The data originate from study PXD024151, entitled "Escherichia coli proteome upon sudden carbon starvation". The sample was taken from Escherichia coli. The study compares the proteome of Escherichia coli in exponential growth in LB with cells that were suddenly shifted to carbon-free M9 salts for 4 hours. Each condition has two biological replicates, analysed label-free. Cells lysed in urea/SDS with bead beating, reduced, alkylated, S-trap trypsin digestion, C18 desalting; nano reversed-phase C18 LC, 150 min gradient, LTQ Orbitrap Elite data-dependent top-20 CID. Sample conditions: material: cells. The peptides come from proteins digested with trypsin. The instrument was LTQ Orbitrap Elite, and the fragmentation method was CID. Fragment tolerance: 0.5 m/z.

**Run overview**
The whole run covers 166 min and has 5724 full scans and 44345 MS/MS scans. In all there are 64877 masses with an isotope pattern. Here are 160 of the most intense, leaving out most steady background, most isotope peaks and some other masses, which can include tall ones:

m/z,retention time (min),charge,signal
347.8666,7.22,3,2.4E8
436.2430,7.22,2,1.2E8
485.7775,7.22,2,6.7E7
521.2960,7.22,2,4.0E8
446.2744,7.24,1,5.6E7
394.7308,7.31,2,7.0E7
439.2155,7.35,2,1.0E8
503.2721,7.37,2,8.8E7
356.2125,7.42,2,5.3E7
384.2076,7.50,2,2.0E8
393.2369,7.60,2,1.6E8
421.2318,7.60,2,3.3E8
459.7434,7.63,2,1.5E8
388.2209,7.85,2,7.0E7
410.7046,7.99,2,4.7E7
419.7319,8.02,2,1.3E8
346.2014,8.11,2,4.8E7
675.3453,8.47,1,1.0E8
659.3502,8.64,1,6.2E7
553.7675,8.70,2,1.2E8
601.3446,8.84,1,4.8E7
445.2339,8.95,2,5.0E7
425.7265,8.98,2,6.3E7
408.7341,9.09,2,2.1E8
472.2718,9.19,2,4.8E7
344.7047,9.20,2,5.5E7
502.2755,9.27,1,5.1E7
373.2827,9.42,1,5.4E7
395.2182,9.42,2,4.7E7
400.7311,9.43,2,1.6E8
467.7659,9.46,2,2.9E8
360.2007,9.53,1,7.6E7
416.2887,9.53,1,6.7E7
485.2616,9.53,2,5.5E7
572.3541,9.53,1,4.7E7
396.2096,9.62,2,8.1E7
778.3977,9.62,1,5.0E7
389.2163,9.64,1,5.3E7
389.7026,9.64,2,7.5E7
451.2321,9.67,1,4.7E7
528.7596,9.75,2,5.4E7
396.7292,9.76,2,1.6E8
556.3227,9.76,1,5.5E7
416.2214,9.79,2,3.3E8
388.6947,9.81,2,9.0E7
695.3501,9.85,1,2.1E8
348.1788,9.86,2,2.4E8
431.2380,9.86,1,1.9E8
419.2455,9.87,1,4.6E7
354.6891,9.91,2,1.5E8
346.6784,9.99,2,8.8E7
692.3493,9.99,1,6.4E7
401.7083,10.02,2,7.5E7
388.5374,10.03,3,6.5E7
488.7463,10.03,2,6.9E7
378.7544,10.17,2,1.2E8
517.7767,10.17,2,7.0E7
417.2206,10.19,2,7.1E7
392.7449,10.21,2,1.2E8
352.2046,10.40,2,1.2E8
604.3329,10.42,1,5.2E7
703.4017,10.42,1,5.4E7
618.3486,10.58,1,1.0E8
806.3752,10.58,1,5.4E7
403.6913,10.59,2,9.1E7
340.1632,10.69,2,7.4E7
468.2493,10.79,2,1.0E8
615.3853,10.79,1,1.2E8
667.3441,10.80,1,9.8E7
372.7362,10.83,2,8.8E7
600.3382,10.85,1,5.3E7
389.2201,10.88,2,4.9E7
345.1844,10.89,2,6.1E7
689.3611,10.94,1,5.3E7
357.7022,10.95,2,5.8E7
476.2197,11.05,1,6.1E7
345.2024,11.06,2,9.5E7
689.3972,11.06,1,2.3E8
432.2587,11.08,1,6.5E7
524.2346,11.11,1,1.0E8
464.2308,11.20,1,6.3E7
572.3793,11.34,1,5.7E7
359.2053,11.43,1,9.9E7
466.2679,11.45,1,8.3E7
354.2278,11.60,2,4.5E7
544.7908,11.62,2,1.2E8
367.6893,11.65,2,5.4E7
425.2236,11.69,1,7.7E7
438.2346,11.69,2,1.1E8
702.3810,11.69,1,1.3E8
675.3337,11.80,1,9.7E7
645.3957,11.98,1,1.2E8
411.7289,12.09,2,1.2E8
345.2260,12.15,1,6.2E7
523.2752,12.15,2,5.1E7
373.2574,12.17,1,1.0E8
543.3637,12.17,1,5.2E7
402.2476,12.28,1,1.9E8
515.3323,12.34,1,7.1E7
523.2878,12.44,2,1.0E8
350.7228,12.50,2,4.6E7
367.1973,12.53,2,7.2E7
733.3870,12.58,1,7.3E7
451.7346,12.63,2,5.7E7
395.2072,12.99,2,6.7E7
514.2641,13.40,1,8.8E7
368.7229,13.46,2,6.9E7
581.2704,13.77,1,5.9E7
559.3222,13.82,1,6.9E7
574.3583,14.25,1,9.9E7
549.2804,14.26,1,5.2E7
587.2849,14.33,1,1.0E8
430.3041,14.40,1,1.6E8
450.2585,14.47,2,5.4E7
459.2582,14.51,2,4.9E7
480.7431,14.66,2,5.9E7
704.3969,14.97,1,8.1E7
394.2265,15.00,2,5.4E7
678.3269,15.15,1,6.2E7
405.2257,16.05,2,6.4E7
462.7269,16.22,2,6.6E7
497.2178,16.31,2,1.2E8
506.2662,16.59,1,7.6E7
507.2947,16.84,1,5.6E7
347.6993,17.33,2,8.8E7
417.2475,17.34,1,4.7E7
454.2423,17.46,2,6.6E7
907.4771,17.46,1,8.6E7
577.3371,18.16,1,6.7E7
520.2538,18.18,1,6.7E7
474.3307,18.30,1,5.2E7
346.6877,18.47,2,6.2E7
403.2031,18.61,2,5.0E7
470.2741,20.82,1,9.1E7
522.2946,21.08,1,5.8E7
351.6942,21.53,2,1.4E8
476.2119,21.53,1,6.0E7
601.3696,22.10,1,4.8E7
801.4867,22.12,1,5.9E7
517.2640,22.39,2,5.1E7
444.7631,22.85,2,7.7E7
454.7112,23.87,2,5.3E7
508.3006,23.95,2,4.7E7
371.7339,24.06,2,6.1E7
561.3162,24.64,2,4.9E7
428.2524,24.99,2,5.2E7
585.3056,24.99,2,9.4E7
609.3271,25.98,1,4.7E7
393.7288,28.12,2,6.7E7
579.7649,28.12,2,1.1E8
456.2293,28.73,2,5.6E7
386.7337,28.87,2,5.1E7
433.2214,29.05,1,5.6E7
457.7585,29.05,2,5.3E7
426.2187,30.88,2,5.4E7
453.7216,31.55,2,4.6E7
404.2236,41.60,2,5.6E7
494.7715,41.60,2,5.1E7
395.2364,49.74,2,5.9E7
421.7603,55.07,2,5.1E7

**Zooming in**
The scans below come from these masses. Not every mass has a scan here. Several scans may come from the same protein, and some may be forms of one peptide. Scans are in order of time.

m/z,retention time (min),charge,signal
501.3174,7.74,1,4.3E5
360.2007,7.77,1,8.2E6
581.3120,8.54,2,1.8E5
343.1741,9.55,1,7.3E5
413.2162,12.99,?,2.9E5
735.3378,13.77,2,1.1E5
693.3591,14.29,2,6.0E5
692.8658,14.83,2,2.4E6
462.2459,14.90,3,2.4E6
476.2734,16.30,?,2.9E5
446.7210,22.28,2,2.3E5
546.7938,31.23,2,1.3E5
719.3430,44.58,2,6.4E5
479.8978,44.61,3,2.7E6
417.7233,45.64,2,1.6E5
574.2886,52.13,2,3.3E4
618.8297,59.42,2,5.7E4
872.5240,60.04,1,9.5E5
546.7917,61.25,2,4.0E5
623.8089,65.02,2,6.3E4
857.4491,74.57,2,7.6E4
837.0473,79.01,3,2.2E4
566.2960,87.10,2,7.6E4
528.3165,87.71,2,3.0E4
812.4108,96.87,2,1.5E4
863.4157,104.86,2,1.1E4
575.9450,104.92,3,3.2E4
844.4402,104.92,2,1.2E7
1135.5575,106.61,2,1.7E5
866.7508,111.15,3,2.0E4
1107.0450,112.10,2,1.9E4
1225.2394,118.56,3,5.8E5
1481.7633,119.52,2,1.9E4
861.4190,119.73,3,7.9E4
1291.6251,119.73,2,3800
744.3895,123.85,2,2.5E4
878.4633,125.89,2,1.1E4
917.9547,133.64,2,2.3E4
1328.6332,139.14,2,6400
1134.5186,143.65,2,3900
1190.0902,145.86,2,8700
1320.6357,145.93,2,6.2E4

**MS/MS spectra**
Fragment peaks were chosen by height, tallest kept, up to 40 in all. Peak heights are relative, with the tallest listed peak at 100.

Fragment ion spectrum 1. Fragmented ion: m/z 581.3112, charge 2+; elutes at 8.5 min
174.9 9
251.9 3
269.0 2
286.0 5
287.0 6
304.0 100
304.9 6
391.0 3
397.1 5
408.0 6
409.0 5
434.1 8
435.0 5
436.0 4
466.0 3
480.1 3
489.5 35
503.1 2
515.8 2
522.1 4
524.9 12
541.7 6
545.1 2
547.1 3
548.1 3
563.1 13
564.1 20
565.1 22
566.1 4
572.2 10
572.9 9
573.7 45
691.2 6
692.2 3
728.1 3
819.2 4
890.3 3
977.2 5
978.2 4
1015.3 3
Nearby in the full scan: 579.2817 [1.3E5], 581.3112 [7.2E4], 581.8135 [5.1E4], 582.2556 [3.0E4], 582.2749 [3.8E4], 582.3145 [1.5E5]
Sequences that fit: {"LASAQKETGEK": "99%"}
Fragment assignments:
434.1: y4
489.5: y9 2+
524.9: y10 2+
545.1: y5-H2O
563.1: y5
572.2: p-H2O 2+
572.9: p-NH3 2+
691.2: y6
692.2: y6 isotope
728.1: b7
819.2: y7
890.3: y8
977.2: y9
978.2: y9 isotope
1015.3: b10

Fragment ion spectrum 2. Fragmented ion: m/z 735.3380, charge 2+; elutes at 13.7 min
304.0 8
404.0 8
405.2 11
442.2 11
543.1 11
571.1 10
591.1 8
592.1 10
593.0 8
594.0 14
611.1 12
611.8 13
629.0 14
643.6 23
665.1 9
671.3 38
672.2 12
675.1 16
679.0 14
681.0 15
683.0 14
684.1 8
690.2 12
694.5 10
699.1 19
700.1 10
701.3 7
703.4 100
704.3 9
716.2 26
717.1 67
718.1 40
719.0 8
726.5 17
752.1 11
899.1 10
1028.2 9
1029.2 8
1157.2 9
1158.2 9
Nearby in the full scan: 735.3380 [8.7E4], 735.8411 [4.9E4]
Sequences that fit: {"IAKEEM[Oxidation]ATEM[Oxidation]ER": "99%"}
Fragment assignments:
304.0: y2
543.1: a5
571.1: b5
681.0: y5
690.2: a6
726.5: p-H2O 2+
752.1: y6
899.1: y7
1028.2: y8
1157.2: y9
1158.2: y9 isotope

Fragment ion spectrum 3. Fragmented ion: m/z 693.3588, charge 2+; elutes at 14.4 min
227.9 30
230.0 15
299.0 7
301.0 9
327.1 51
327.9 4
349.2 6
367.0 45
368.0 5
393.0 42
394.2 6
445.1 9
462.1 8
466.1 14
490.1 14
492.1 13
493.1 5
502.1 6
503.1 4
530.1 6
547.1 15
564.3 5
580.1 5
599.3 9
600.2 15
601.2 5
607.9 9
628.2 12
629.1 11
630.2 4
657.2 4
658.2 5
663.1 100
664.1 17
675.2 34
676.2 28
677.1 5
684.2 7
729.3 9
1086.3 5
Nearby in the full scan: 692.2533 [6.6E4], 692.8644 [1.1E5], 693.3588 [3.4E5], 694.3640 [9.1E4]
Sequences that fit: {"AVQSGN[Deamidated]VEPEKAR": "35%", "AVQ[Deamidated]SGNVEPEKAR": "15%"}
Too few site-determining ions to place the modification firmly.
Fragment assignments (top candidate):
227.9: y2-H2O
299.0: b3
530.1: a6
599.3: y11-H2O 2+
600.2: y5
601.2: y5 isotope
657.2: b7
684.2: p-H2O 2+
729.3: y6

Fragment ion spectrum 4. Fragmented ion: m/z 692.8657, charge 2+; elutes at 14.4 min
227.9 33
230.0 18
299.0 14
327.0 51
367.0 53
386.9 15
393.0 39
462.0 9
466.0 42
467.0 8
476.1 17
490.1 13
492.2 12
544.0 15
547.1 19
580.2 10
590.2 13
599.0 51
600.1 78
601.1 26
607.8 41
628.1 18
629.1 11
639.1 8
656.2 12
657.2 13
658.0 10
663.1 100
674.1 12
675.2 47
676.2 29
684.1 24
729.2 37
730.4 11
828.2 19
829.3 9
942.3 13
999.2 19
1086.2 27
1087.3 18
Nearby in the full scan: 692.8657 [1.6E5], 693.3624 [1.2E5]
Sequences that fit: {"AVQSGNVEPEKAR": "99%"}
Fragment assignments:
227.9: y2-H2O
299.0: b3
544.0: y10 2+
600.1: y5
601.1: y5 isotope
607.8: y11 2+
628.1: a7
639.1: b7-NH3
656.2: b7
657.2: y12 2+
729.2: y6
730.4: y6 isotope
828.2: y7
829.3: y7 isotope
942.3: y8
999.2: y9
1086.2: y10
1087.3: y10 isotope

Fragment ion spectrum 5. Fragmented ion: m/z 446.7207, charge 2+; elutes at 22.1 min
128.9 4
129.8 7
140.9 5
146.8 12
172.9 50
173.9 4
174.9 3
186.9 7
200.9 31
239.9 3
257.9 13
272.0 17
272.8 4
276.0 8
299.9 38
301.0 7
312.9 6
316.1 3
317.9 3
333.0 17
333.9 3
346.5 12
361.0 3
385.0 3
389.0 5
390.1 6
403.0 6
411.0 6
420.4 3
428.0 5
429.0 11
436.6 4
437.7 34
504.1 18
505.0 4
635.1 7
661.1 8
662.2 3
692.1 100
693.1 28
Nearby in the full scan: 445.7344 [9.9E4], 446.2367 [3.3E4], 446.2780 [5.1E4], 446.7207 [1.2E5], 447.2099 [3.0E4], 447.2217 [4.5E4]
Sequences that fit: {"SLGMNNTR": "99%"}
Fragment assignments:
172.9: a2
174.9: y1
200.9: b2
239.9: b3-H2O
257.9: b3
276.0: y2
317.9: y5 2+
346.5: y6 2+
389.0: b4
390.1: y3
403.0: y7 2+
437.7: p-H2O 2+
504.1: y4
505.0: y4 isotope
635.1: y5
692.1: y6
693.1: y6 isotope

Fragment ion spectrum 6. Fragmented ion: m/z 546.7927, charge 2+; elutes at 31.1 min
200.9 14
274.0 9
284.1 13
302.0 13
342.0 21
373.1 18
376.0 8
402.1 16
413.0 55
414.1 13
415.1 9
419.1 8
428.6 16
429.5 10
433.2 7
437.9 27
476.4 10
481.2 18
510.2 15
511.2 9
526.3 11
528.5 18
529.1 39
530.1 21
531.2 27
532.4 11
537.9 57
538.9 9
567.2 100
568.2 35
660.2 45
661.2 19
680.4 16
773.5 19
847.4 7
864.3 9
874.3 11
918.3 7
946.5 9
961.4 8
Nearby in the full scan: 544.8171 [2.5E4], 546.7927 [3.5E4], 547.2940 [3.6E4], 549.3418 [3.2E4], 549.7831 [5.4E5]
Sequences that fit: {"MSTIEERVK": "99%"}
Fragment assignments:
200.9: b2-H2O
302.0: b3-H2O
402.1: y3
433.2: b4
481.2: y8 2+
531.2: y4
537.9: p-H2O 2+
660.2: y5
661.2: y5 isotope
847.4: b7
874.3: y7
918.3: a8
946.5: b8
961.4: y8

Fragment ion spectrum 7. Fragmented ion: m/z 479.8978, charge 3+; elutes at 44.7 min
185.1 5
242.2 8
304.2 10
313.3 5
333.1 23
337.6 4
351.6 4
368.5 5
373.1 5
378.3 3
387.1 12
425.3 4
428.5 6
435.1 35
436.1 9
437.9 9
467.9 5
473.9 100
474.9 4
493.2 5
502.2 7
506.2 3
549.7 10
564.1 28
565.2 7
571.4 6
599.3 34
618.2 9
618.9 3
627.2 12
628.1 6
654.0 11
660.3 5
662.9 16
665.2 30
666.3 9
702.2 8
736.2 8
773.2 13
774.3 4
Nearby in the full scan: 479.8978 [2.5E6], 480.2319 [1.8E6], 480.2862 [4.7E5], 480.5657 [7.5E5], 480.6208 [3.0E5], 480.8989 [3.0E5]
Sequences that fit: {"IAKEEMATEMER": "99%"}
Fragment assignments:
185.1: b2
304.2: y2
333.1: y5 2+
351.6: b6 2+
368.5: y6 2+
387.1: b7 2+
435.1: y3
436.1: y3 isotope
437.9: b8 2+
473.9: p-H2O 3+
502.2: b9 2+
564.1: y4
565.2: y4 isotope
618.2: y10-H2O 2+
627.2: y10 2+
662.9: y11 2+
665.2: y5
666.3: y5 isotope
702.2: b6
736.2: y6
773.2: b7
774.3: b7 isotope

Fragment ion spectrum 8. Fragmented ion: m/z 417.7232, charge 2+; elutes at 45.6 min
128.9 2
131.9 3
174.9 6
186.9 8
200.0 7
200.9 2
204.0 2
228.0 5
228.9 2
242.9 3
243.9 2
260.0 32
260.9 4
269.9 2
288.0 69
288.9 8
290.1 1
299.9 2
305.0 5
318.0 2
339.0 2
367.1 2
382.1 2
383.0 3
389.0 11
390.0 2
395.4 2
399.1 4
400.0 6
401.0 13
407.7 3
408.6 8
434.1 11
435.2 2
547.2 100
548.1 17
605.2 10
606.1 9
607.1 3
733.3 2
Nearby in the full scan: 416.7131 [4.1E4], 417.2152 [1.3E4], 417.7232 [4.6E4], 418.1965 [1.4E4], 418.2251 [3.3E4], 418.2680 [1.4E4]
Sequences that fit: {"TWIETGK": "99%"}
Fragment assignments:
128.9: y1-H2O
186.9: y2-NH3
204.0: y2
260.0: a2
269.9: b2-H2O
288.0: b2
305.0: y3
383.0: b3-H2O
401.0: b3
408.6: p-H2O 2+
434.1: y4
435.2: y4 isotope
547.2: y5
548.1: y5 isotope

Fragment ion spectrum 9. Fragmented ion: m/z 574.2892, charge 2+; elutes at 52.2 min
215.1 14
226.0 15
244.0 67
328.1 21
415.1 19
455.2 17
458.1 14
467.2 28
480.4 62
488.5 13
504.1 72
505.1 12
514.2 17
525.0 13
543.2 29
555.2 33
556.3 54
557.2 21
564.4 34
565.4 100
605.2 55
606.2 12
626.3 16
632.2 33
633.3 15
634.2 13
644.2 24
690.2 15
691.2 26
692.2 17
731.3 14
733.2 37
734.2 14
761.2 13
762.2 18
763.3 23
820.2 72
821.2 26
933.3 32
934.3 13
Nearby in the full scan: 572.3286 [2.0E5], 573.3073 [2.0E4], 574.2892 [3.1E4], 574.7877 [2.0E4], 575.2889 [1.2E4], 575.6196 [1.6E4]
Sequences that fit: {"VDISQTPEMK": "99%"}
Fragment assignments:
215.1: b2
328.1: b3
415.1: b4
467.2: y8 2+
504.1: y4
505.1: y4 isotope
543.2: b5
565.4: p-H2O 2+
605.2: y5
606.2: y5 isotope
626.3: b6-H2O
644.2: b6
733.2: y6
734.2: y6 isotope
820.2: y7
821.2: y7 isotope
933.3: y8
934.3: y8 isotope

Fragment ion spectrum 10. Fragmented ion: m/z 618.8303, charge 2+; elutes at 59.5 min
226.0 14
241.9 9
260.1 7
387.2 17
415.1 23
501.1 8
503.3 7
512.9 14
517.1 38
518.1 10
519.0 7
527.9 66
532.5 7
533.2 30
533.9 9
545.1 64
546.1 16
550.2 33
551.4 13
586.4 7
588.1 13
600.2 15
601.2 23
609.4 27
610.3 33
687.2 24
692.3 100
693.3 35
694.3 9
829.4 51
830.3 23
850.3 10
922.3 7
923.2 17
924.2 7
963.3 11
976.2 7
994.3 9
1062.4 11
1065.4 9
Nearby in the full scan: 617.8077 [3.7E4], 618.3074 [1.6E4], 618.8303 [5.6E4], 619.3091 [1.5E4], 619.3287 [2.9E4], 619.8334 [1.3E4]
Sequences that fit: {"[Gln->pyro-Glu]-QAPQHAAYLVR": "99%"}
Fragment assignments:
387.2: y3
415.1: y7 2+
527.9: y9 2+
533.2: y4-NH3
545.1: b5
546.1: b5 isotope
550.2: y4
687.2: b7
692.3: y6
693.3: y6 isotope
829.4: y7
830.3: y7 isotope
850.3: b8
963.3: b9
1062.4: b10

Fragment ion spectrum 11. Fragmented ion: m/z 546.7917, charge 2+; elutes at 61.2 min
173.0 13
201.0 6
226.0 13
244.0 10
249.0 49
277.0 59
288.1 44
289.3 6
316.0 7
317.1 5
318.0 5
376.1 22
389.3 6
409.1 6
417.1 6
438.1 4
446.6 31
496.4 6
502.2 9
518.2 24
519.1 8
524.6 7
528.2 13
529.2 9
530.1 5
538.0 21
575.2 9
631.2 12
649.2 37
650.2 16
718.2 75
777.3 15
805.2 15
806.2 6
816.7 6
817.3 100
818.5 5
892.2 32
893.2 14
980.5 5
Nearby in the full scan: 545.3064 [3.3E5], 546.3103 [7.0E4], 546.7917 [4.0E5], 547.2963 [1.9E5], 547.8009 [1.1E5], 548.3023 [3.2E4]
Sequences that fit: {"TVDKMTELR": "99%"}
Fragment assignments:
173.0: a2
201.0: b2
288.1: y2 or a3
316.0: b3
389.3: y6 2+
417.1: y3
446.6: y7 2+
496.4: y8 2+
518.2: y4
519.1: y4 isotope
575.2: b5
631.2: y5-H2O
649.2: y5
650.2: y5 isotope
777.3: y6
805.2: b7
806.2: b7 isotope
892.2: y7
893.2: y7 isotope

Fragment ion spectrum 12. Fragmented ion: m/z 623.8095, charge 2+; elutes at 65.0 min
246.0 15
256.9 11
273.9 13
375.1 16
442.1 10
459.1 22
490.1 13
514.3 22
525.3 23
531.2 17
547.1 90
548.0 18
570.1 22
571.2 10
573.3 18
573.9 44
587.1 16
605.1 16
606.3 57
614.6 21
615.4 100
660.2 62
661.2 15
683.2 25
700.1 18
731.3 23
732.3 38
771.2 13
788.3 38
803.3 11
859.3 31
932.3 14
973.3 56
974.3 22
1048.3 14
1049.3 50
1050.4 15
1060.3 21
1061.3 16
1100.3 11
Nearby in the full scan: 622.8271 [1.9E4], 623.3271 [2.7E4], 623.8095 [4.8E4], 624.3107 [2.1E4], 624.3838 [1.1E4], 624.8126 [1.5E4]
Sequences that fit: {"WSNAQLGDEVK": "99%"}
Fragment assignments:
246.0: a2 or y2
256.9: b2-NH3
273.9: b2
375.1: y3
442.1: b4-NH3
459.1: b4
490.1: y4
547.1: y5
548.0: y5 isotope
570.1: b5-NH3
571.2: b5-NH3 isotope
587.1: b5
614.6: p-H2O 2+
660.2: y6
661.2: y6 isotope
683.2: b6-NH3
700.1: b6
771.2: y7-NH3
788.3: y7
859.3: y8
973.3: y9
974.3: y9 isotope
1060.3: y10
1061.3: y10 isotope
1100.3: b10

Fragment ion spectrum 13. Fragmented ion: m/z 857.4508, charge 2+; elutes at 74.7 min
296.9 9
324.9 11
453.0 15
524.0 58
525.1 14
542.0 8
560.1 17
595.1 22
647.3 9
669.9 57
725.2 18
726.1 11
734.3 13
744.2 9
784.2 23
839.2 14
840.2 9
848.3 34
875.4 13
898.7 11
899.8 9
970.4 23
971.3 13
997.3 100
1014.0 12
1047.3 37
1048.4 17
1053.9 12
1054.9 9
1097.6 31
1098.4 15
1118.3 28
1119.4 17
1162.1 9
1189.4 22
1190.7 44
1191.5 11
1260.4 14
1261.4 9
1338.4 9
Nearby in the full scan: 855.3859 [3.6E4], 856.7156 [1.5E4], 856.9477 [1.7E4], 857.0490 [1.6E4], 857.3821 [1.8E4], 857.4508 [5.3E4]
Sequences that fit: {"FVEPTGLSVHNVSTAR": "90%"}
Fragment assignments:
647.3: y6
669.9: y13 2+
734.3: y14 2+
744.2: b7
784.2: y15 2+ or y7
848.3: p-H2O 2+
970.4: y9
971.3: y9 isotope

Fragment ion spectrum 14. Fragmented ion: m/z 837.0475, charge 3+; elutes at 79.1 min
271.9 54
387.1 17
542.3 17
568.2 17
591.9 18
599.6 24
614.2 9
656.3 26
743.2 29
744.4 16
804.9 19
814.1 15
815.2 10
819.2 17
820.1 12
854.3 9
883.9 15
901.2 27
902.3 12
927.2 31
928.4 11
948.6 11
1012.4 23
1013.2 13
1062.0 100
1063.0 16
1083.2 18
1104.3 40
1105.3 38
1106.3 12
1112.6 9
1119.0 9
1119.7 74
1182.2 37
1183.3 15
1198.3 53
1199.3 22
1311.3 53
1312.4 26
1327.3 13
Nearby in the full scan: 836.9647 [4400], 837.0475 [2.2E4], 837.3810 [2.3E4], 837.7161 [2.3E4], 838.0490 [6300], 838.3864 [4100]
Sequences that fit: {"MDQHEEIEAVEPEASAEQVDPR": "90%"}
Fragment assignments:
271.9: y2
387.1: y3
542.3: b9 2+
591.9: b10 2+
599.6: y11 2+
614.2: y5
656.3: b11 2+
743.2: y6
744.4: y6 isotope
804.9: b14 2+ or y15-H2O 2+
814.1: y7
815.2: y7 isotope
883.9: b16 2+
901.2: y8
902.3: y8 isotope
948.6: b17 2+
1012.4: b18 2+ or b8
1062.0: b19 2+
1083.2: b9
1119.7: b20 2+
1182.2: b10
1183.3: b10 isotope
1198.3: y11
1199.3: y11 isotope
1311.3: b11
1312.4: b11 isotope
1327.3: y12

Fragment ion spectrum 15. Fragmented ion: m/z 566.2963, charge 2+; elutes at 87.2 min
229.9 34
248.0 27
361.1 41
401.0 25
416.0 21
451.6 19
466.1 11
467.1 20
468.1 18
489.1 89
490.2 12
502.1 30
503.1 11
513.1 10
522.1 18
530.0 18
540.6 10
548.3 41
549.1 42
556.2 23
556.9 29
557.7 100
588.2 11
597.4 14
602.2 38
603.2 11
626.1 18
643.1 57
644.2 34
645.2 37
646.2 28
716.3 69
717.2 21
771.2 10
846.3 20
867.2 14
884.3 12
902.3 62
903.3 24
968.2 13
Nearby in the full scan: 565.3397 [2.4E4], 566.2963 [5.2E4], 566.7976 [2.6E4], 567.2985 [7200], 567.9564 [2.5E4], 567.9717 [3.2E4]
Sequences that fit: {"DNWNIQLTK": "99%"}
Fragment assignments:
229.9: b2
248.0: y2
361.1: y3
416.0: b3
451.6: y7 2+
489.1: y4
490.2: y4 isotope
502.1: a4
530.0: b4
602.2: y5
603.2: y5 isotope
626.1: b5-NH3
643.1: b5
716.3: y6
717.2: y6 isotope
771.2: b6
867.2: b7-NH3
884.3: b7
902.3: y7
903.3: y7 isotope
968.2: b8-NH3

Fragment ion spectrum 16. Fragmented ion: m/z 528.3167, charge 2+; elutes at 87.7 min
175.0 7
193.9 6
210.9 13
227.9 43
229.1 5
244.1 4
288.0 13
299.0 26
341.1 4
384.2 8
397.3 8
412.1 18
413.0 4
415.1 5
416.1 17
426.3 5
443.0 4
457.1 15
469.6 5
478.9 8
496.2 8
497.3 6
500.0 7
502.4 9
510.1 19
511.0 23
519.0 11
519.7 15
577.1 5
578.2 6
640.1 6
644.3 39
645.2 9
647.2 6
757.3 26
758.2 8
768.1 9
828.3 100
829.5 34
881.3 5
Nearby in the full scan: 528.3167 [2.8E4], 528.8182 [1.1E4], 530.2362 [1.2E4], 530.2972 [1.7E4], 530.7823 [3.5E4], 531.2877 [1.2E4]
Sequences that fit: {"VQALLDQLR": "99%"}
Fragment assignments:
175.0: y1
210.9: b2-NH3
227.9: b2
288.0: y2
299.0: b3
384.2: a4
412.1: b4
413.0: b4 isotope
416.1: y3
469.6: y8-H2O 2+
478.9: y8 2+
519.0: p-H2O 2+
640.1: b6
644.3: y5
645.2: y5 isotope
757.3: y6
758.2: y6 isotope
768.1: b7
828.3: y7
829.5: y7 isotope
881.3: b8

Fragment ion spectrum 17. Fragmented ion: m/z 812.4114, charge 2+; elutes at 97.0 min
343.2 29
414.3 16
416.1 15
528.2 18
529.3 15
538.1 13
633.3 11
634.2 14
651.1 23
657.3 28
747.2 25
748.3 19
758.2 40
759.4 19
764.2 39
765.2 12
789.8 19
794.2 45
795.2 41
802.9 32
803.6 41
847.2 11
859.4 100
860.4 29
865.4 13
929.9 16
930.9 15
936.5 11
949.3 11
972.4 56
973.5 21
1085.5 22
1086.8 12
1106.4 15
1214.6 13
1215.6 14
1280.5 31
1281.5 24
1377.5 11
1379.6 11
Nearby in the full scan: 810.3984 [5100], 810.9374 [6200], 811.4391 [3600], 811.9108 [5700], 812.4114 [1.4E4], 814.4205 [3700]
Sequences that fit: {"MNYELLTTENAPVK picked at isotope +1": "99%"}
Fragment assignments:
343.2: y3
414.3: y4
528.2: y5
538.1: b4
633.3: b5-H2O
634.2: b5-NH3
651.1: b5
657.3: y6
747.2: b6-NH3
758.2: y7
759.4: y7 isotope
764.2: b6
765.2: b6 isotope
802.9: p-H2O 2+
803.6: p-NH3 2+
847.2: b7-H2O
859.4: y8
860.4: y8 isotope
865.4: b7
949.3: b8-NH3
972.4: y9
973.5: y9 isotope
1085.5: y10
1214.6: y11
1280.5: b11
1281.5: b11 isotope
1377.5: b12

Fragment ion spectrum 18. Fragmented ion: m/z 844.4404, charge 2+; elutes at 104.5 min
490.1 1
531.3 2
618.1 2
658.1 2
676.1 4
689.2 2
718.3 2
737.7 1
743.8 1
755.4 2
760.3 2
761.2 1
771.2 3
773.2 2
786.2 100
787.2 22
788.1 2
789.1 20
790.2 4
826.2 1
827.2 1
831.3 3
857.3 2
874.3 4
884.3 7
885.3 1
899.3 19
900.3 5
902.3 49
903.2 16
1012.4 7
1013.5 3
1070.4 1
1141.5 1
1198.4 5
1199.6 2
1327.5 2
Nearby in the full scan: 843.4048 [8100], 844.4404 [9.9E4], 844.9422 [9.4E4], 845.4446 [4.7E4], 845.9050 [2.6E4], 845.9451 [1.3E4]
Sequences that fit: {"AAAFEGELIPASQIDR": "99%"}
Fragment assignments:
618.1: y5
658.1: b7-H2O
676.1: b7
689.2: y6
771.2: b8-H2O
786.2: y7
787.2: y7 isotope
789.1: b8
790.2: b8 isotope
874.3: a9
884.3: b9-H2O
885.3: b9-H2O isotope
899.3: y8
900.3: y8 isotope
902.3: b9
903.2: b9 isotope
1012.4: y9
1013.5: y9 isotope
1070.4: b11
1198.4: y11
1199.6: y11 isotope

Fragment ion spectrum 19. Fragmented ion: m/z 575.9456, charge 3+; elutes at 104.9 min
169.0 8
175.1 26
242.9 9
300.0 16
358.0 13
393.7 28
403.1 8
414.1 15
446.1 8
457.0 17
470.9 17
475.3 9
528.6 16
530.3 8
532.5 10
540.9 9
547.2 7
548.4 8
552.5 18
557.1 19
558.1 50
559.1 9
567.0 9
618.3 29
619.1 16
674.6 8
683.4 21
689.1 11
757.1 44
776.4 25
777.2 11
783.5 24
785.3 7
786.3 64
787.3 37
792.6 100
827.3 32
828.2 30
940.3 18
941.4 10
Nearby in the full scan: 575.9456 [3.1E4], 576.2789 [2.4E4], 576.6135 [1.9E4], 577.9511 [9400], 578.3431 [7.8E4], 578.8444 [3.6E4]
Compared with scan 18, this peptide measures about 37.95 Da heavier. Shared peaks include that scan's y5 and y7. Shifted by that mass: scan 18's b8 to 827.3, b9 to 940.3.
Sequences that fit: {"AAAFEGELIPASQIDR with a calcium ion in place of two protons (+37.947 Da) (unlocalised)": "90%"}
Fragment assignments:
175.1: y1
393.7: y7 2+
403.1: y3
414.1: b8 2+
470.9: b9 2+
547.2: b6
618.3: y5
683.4: y12 2+
757.1: y13 2+
776.4: b15 2+
783.5: y14-H2O 2+
786.3: y7
787.3: y7 isotope
792.6: y14 2+
827.3: b8
940.3: b9
941.4: b9 isotope

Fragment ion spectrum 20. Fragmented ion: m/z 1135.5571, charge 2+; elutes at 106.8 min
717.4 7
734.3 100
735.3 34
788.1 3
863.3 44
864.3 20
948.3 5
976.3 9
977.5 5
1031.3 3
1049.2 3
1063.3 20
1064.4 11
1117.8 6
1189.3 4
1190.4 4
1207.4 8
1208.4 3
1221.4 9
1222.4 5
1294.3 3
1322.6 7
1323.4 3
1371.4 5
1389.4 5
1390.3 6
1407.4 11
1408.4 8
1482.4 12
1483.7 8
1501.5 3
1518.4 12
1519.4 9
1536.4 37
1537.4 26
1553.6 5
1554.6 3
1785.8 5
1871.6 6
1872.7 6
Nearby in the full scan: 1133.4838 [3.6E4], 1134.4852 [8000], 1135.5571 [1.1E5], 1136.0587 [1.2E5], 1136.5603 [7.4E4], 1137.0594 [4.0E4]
Sequences that fit: {"DLAVSSGSAC[Carbamidomethyl]TSASLEPSYVLR": "90%"}
Fragment assignments:
734.3: y6
735.3: y6 isotope
788.1: b9
863.3: y7
864.3: y7 isotope
948.3: b10
976.3: y8
1031.3: b11-H2O
1049.2: b11
1063.3: y9
1064.4: y9 isotope
1189.3: b13-H2O
1190.4: b13-H2O isotope
1207.4: b13
1208.4: b13 isotope
1221.4: y11
1222.4: y11 isotope
1294.3: b14
1322.6: y12
1323.4: y12 isotope
1389.4: b15-H2O
1407.4: b15
1408.4: b15 isotope
1482.4: y13
1518.4: b16-H2O
1519.4: b16-H2O isotope
1536.4: b16
1537.4: b16 isotope
1553.6: y14
1554.6: y14 isotope
1871.6: y18
1872.7: y18 isotope

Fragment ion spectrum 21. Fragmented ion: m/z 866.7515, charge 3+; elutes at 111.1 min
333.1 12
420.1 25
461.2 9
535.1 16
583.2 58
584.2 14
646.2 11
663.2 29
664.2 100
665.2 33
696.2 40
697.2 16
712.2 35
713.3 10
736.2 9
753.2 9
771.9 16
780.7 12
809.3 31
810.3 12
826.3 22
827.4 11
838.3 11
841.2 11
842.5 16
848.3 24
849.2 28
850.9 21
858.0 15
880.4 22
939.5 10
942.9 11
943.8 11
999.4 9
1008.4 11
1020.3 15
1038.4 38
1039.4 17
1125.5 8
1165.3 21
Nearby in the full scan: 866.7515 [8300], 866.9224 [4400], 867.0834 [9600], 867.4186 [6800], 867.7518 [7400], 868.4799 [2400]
Sequences that fit: {"ETHNLM[Oxidation]VGGTADNGFGTALLYSGTR": "90%"}
Fragment assignments:
333.1: y3
420.1: y4
583.2: y5
584.2: y5 isotope
696.2: y6
697.2: y6 isotope
736.2: y14 2+
771.9: y15 2+ or b15-H2O 2+
780.7: b15 2+
809.3: y7
810.3: y7 isotope
841.2: b7
850.9: y17 2+ or b17-H2O 2+
880.4: y8
942.9: b19-H2O 2+
999.4: b20-H2O 2+
1008.4: b20 2+
1038.4: y10
1039.4: y10 isotope

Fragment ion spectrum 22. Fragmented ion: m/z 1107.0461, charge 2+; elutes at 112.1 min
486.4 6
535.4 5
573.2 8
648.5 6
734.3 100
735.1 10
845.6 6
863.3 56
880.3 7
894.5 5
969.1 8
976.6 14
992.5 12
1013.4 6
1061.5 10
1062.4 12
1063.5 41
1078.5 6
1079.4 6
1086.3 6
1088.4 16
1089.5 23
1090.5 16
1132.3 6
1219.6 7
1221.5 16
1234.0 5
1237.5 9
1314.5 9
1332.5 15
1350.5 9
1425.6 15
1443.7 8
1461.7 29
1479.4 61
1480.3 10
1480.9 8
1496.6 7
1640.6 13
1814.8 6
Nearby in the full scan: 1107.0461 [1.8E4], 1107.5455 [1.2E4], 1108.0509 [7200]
Relative to scan 20, the neutral mass is about 57.02 Da lighter. The peaks in common include that scan's y6, y7, y8, y9 and y11. Shifted by that mass: scan 20's b11 to 992.5, b14 to 1237.5, b15 to 1350.5, b16 to 1479.4, y13 to 1425.6.
Sequences that fit: {"DLAVSSGSACTSASLEPSYVLR": "99%"}
Fragment assignments:
573.2: b6
734.3: y6
735.1: y6 isotope
863.3: y7
976.6: y8
992.5: b11
1061.5: b12-H2O
1063.5: y9
1079.4: b12
1132.3: b13-H2O
1219.6: b14-H2O
1221.5: y11
1237.5: b14
1332.5: b15-H2O
1350.5: b15
1425.6: y13
1461.7: b16-H2O
1479.4: b16
1480.3: b16 isotope
1496.6: y14
1640.6: y16
1814.8: y18

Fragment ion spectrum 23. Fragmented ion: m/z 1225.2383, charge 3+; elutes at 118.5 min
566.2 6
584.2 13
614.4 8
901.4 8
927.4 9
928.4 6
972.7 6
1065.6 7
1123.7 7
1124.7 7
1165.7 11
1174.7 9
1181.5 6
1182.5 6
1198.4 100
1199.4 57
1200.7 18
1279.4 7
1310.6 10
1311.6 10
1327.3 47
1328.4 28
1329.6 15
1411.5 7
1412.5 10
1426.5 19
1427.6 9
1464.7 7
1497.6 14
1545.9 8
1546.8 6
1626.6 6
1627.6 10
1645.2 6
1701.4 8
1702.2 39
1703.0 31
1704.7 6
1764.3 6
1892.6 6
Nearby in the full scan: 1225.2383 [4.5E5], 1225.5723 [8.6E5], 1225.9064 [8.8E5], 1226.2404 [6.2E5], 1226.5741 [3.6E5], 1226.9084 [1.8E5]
Compared with scan 14, this peptide measures about 1164.57 Da heavier. Recurring here: that scan's y5, y8, y11 and y12. Shifted by that mass, divided by the ion's charge: scan 14's b20 2+ to 1702.2 (b31 2+ here).
Sequences that fit: {"TPEGQAPEEIIMDQHEEIEAVEPEASAEQVDPR": "90%"}
Fragment assignments:
566.2: b6-H2O
584.2: b6
614.4: y5
901.4: y8
1181.5: y11-NH3
1198.4: y11
1199.4: y11 isotope
1279.4: b12-NH3
1310.6: y12-NH3
1311.6: y23 2+
1327.3: y12
1328.4: y12 isotope
1411.5: b13
1426.5: y13
1427.6: y13 isotope
1497.6: y14
1545.9: y27 2+
1626.6: y15
1645.2: y29 2+
1702.2: b31 2+

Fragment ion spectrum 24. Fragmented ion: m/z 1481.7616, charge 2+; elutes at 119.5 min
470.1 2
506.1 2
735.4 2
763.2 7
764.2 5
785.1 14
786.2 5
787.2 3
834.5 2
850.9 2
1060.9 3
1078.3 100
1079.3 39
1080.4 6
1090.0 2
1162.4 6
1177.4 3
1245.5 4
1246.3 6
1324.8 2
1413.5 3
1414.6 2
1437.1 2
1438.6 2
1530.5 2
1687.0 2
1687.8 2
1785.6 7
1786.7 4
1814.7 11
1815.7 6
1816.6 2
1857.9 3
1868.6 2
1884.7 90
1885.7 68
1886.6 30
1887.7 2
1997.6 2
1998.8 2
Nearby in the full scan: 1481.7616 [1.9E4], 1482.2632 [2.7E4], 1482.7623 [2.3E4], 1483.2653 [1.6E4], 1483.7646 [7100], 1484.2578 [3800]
Sequences that fit: {"LMNLPAPNPEAPREGVVVPPVPDQEPEA": "90%"}
Fragment assignments:
785.1: y7
786.2: y7 isotope
1078.3: y10
1079.3: y10 isotope
1162.4: y22 2+
1177.4: y11
1245.5: b12
1437.1: b27 2+
1530.5: b14
1785.6: b17
1786.7: b17 isotope
1814.7: y17
1815.7: y17 isotope
1868.6: y18-NH3
1884.7: b18
1885.7: y18
1886.6: y18 isotope

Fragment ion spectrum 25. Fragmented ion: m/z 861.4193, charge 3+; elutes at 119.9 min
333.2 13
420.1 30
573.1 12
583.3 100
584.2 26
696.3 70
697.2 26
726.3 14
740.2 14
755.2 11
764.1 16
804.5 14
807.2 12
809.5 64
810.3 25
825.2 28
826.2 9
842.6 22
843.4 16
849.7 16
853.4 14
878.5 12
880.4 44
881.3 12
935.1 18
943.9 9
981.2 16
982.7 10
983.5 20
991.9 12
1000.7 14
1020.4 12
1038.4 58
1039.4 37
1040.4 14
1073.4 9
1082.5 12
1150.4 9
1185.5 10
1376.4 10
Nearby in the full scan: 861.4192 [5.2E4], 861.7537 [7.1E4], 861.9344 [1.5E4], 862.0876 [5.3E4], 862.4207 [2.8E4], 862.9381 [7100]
Compared with scan 21, the neutral mass is about 16.00 Da lighter. Recurring here: scan 21's y3, y4, y5, y6, y7, y8 and y10. Shifted by that mass, divided by the ion's charge: that scan's b7 to 825.2, b20 2+ to 1000.7.
Sequences that fit: {"ETHNLMVGGTADNGFGTALLYSGTR": "99%"}
Fragment assignments:
333.2: y3
420.1: y4
583.3: y5
584.2: y5 isotope
696.3: y6
697.2: y6 isotope
726.3: b6
807.2: b7-H2O
809.5: y7
810.3: y7 isotope
825.2: b7
826.2: b7 isotope
878.5: b18-H2O 2+
880.4: y8
881.3: y8 isotope
935.1: b19-H2O 2+
943.9: b19 2+
981.2: y9
991.9: b20-NH3 2+ or b20-H2O 2+
1000.7: b20 2+
1020.4: y10-H2O
1038.4: y10
1039.4: y10 isotope
1073.4: b21-NH3 2+ or b21-H2O 2+
1082.5: b21 2+
1185.5: y11

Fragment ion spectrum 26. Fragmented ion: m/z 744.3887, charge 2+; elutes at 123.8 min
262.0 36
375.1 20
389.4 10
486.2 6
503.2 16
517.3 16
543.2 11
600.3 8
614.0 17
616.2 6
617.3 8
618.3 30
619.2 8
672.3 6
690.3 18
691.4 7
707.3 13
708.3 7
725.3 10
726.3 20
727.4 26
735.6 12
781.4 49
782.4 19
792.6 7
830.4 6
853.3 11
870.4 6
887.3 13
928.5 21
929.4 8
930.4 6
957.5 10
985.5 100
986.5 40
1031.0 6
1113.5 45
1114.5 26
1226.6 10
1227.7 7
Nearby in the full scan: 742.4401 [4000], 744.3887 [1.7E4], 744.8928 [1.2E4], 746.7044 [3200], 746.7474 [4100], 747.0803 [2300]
Sequences that fit: {"FNIQGFYTQTLR": "99%"}
Fragment assignments:
262.0: b2
375.1: b3
389.4: y3
486.2: b4-NH3
503.2: b4
517.3: y4
543.2: b5-NH3
600.3: y5-H2O
614.0: y10 2+
618.3: y5
619.2: y5 isotope
690.3: b6-NH3
691.4: b6-NH3 isotope
707.3: b6
708.3: b6 isotope
735.6: p-H2O 2+
781.4: y6
782.4: y6 isotope
853.3: b7-NH3
870.4: b7
928.5: y7
929.4: y7 isotope
985.5: y8
986.5: y8 isotope
1113.5: y9
1114.5: y9 isotope
1226.6: y10
1227.7: y10 isotope

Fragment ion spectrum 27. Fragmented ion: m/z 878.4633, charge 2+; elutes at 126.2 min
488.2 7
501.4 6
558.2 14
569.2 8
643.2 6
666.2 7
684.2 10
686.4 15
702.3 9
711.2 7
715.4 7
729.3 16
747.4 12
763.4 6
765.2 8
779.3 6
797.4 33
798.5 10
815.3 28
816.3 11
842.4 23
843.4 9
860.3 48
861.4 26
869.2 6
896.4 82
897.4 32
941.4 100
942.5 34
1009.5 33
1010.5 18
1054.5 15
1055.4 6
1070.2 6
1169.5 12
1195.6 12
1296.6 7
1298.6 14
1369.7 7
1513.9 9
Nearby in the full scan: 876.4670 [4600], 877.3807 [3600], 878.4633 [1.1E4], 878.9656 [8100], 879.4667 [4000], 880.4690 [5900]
Sequences that fit: {"TALTAEDLPENLAELR": "90%", "SIQMTWLPIQGPEQK": "5%"}
More than one sequence is compatible with the scan.
Fragment assignments (top candidate):
488.2: y4
569.2: b6-H2O
684.2: b7-H2O
702.3: b7
715.4: y6
797.4: b8-H2O
798.5: b8-H2O isotope
815.3: b8
816.3: b8 isotope
869.2: p-H2O 2+
941.4: y8
942.5: y8 isotope
1054.5: y9
1055.4: y9 isotope
1169.5: y10
1298.6: y11
1369.7: y12

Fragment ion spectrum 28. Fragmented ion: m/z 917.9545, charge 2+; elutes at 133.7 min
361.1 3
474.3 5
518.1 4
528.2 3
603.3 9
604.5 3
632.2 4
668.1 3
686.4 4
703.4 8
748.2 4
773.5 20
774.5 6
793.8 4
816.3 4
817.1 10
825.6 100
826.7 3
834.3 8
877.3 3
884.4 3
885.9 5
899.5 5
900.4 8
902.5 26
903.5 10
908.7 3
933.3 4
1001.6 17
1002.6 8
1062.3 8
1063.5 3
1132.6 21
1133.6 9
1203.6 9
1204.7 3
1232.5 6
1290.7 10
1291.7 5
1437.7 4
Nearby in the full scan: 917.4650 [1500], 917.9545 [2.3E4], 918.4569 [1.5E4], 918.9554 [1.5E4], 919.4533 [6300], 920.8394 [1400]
Sequences that fit: {"ANPDM[Oxidation]SAMVEGIELTLK": "99%"}
Fragment assignments:
361.1: y3
474.3: y4
528.2: b5-NH3
603.3: y5
604.5: y5 isotope
632.2: b6
686.4: b7-NH3
703.4: b7
773.5: y7
774.5: y7 isotope
825.6: y15 2+
834.3: b8
884.4: y8-H2O
902.5: y8
903.5: y8 isotope
933.3: b9
1001.6: y9
1002.6: y9 isotope
1062.3: b10
1063.5: b10 isotope
1132.6: y10
1133.6: y10 isotope
1203.6: y11
1204.7: y11 isotope
1232.5: b12
1290.7: y12
1291.7: y12 isotope
1437.7: y13

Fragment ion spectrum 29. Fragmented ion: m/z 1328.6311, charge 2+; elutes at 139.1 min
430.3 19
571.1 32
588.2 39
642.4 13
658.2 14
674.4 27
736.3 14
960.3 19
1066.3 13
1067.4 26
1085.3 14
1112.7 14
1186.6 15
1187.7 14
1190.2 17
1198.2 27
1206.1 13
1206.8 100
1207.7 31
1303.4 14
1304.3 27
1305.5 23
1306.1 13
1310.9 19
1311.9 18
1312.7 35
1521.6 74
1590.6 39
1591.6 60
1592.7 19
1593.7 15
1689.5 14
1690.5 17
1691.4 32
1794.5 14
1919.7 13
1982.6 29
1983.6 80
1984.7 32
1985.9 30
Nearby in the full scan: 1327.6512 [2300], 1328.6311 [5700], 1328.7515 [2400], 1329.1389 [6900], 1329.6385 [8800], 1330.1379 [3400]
Sequences that fit: {"MIPFNAPPVVGTELDYM[Oxidation]QSAMGSGK": "65%", "MIPFNAPPVVGTELDYMQSAM[Oxidation]GSGK": "25%"}
Too few site-determining ions to place the modification firmly.
Fragment assignments (top candidate):
674.4: b6
1066.3: b10
1190.2: y11
1206.8: y23 2+
1303.4: y12
1590.6: y15
1689.5: y16
1690.5: y16 isotope
1982.6: y19

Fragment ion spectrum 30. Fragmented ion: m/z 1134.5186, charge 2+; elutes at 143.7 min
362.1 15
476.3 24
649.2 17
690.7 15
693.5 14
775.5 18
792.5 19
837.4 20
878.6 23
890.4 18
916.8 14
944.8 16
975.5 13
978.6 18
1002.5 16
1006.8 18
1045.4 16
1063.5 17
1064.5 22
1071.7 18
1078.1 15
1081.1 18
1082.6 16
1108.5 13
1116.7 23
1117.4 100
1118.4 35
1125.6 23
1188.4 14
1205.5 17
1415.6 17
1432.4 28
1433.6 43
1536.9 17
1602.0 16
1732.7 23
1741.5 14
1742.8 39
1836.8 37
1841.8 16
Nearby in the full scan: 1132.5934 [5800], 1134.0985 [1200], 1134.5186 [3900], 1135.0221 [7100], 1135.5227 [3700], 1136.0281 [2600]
Sequences that fit: {"DQALVTDM[Oxidation]WENLFQQASQQ": "90%"}
Fragment assignments:
362.1: y3
890.4: b8
1045.4: y9-H2O
1063.5: y9
1125.6: p-H2O 2+
1188.4: b10-NH3
1205.5: b10
1415.6: b12-NH3
1432.4: b12

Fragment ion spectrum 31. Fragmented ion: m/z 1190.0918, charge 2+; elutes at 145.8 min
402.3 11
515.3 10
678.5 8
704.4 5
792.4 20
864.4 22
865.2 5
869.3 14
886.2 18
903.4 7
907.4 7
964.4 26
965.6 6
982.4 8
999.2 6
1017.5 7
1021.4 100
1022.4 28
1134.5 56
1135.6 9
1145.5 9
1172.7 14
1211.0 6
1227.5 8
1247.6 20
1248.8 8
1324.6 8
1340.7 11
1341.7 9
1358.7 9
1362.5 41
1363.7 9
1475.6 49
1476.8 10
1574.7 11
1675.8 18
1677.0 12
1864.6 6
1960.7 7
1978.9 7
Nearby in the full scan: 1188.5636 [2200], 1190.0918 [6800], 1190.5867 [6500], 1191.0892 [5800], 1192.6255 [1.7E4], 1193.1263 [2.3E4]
Sequences that fit: {"NTMDNGATVLDILGGDNYLGLGR": "99%"}
Fragment assignments:
402.3: y4
515.3: y5
678.5: y6
792.4: y7
886.2: b9-H2O
907.4: y8
964.4: y9
965.6: y9 isotope
1017.5: b10
1021.4: y10
1022.4: y10 isotope
1134.5: y11
1135.6: y11 isotope
1227.5: b12-H2O
1247.6: y12
1248.8: y12 isotope
1340.7: b13-H2O
1341.7: b13-H2O isotope
1358.7: b13
1362.5: y13
1363.7: y13 isotope
1475.6: y14
1574.7: y15
1675.8: y16
1677.0: y16 isotope
1864.6: b18
1960.7: b19-NH3

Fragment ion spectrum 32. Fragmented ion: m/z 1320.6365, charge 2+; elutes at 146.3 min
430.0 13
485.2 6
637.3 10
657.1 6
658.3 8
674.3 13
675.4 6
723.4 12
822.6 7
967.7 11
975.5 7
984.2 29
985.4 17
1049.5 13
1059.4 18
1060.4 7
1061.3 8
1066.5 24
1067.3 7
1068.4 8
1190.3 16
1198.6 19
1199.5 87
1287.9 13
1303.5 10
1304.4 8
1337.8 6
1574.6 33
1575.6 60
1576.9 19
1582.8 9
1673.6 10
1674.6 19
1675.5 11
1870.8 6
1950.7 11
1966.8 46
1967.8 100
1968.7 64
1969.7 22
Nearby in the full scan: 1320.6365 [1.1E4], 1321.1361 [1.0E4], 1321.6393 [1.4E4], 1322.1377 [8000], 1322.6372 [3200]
Sequences that fit: {"MIPFNAPPVVGTELDYMQSAMGSGK": "90%"}
Fragment assignments:
637.3: y7
657.1: b6-NH3
674.3: b6
675.4: b6 isotope
967.7: b9
984.2: y19 2+
1049.5: b10-NH3
1059.4: y10
1060.4: y10 isotope
1066.5: b10
1067.3: b10 isotope
1198.6: y23 2+
1574.6: y15
1673.6: y16
1966.8: y19

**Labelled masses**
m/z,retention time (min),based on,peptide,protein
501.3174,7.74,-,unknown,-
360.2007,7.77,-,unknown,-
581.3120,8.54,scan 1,LASAQKETGEK,accD
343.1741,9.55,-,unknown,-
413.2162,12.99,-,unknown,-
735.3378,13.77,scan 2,IAKEEM[Oxidation]ATEM[Oxidation]ER,iscS
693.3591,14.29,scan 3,AVQSGN[Deamidated]VEPEKAR (only a guess),"fecA, if the peptide is right"
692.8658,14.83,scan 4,AVQSGNVEPEKAR,fecA
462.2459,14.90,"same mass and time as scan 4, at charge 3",AVQSGNVEPEKAR,fecA
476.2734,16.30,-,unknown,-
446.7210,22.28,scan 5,SLGMNNTR,pbpG
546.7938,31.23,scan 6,MSTIEERVK,acpP
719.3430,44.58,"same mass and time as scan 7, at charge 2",IAKEEMATEMER,iscS
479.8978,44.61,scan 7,IAKEEMATEMER,iscS
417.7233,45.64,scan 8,TWIETGK,pbpG
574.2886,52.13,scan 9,VDISQTPEMK,pbpG
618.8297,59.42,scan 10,[Gln->pyro-Glu]-QAPQHAAYLVR,gppA
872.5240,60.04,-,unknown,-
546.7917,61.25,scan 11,TVDKMTELR,rplJ
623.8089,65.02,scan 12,WSNAQLGDEVK,mdoB
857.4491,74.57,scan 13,FVEPTGLSVHNVSTAR,pbpG
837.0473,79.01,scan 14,MDQHEEIEAVEPEASAEQVDPR,grpE
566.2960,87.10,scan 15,DNWNIQLTK,pbpG
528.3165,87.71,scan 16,VQALLDQLR,pcm
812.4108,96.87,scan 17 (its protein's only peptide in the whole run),MNYELLTTENAPVK picked at isotope +1,rtcB (rests on one peptide)
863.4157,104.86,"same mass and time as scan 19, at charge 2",AAAFEGELIPASQIDR with a calcium ion in place of two protons (+37.947 Da) (unlocalised),rplJ
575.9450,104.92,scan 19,AAAFEGELIPASQIDR + a calcium ion in place of two protons (+37.947 Da) (site open),rplJ
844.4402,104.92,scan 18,AAAFEGELIPASQIDR,rplJ
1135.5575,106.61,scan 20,DLAVSSGSAC[Carbamidomethyl]TSASLEPSYVLR,iscS
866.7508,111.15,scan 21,ETHNLM[Oxidation]VGGTADNGFGTALLYSGTR,fecA
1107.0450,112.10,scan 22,DLAVSSGSACTSASLEPSYVLR,iscS
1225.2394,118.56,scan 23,TPEGQAPEEIIMDQHEEIEAVEPEASAEQVDPR,grpE
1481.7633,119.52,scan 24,LMNLPAPNPEAPREGVVVPPVPDQEPEA,accD
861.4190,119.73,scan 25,ETHNLMVGGTADNGFGTALLYSGTR,fecA
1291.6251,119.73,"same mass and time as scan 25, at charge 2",ETHNLMVGGTADNGFGTALLYSGTR,fecA
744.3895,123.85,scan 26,FNIQGFYTQTLR,fecA
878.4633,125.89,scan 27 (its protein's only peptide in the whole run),TALTAEDLPENLAELR,rtcB (rests on one peptide)
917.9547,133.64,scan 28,ANPDM[Oxidation]SAMVEGIELTLK,grpE
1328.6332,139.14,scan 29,MIPFNAPPVVGTELDYM[Oxidation]QSAMGSGK (site uncertain),wecE
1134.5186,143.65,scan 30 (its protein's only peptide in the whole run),DQALVTDM[Oxidation]WENLFQQASQQ,yfcL (rests on one peptide)
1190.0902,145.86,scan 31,NTMDNGATVLDILGGDNYLGLGR,mdoB
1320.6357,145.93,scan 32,MIPFNAPPVVGTELDYMQSAMGSGK,wecE

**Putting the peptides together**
- Scans 1 and 24: 2 peptides of Acetyl-coenzyme A carboxylase carboxyl transferase subunit beta (accD, P0A9Q6). These scans cover residues 95-105 and 277-304 of its 304 residues.
- Scans 2, 7, 20 and 22: 2 peptides of Cysteine desulfurase IscS (iscS, P0A6B9). These scans cover residues 258-269 and 319-340 of its 404 residues.
- Scans 4, 21, 25 and 26: 3 peptides of Fe(3+) dicitrate transport protein FecA (fecA, P13036). These scans cover residues 277-301, 387-398 and 559-571 of its 774 residues. Scan 3 may belong here too.
- Scans 5, 8, 9, 13 and 15: 5 peptides of D-alanyl-D-alanine endopeptidase (pbpG, P0AFI5). These scans cover residues 90-99, 153-176, 223-231 and 275-281 of its 310 residues.
- Scans 11, 18 and 19: 2 peptides of Large ribosomal subunit protein uL10 (rplJ, P0A7J5). These scans cover residues 34-42 and 110-125 of its 165 residues.
- Scans 12 and 31: 2 peptides of Phosphoglycerol transferase I (mdoB, Q8XB59). These scans cover residues 433-455 and 655-665 of its 763 residues.
- Scans 14, 23 and 28: 3 peptides of Protein GrpE (grpE, P09372). These scans cover residues 8-40 and 112-128 of its 197 residues.
- Scans 17 and 27: 2 peptides of RNA-splicing ligase RtcB (rtcB, P46850). These scans cover residues 1-14 and 85-100 of its 408 residues.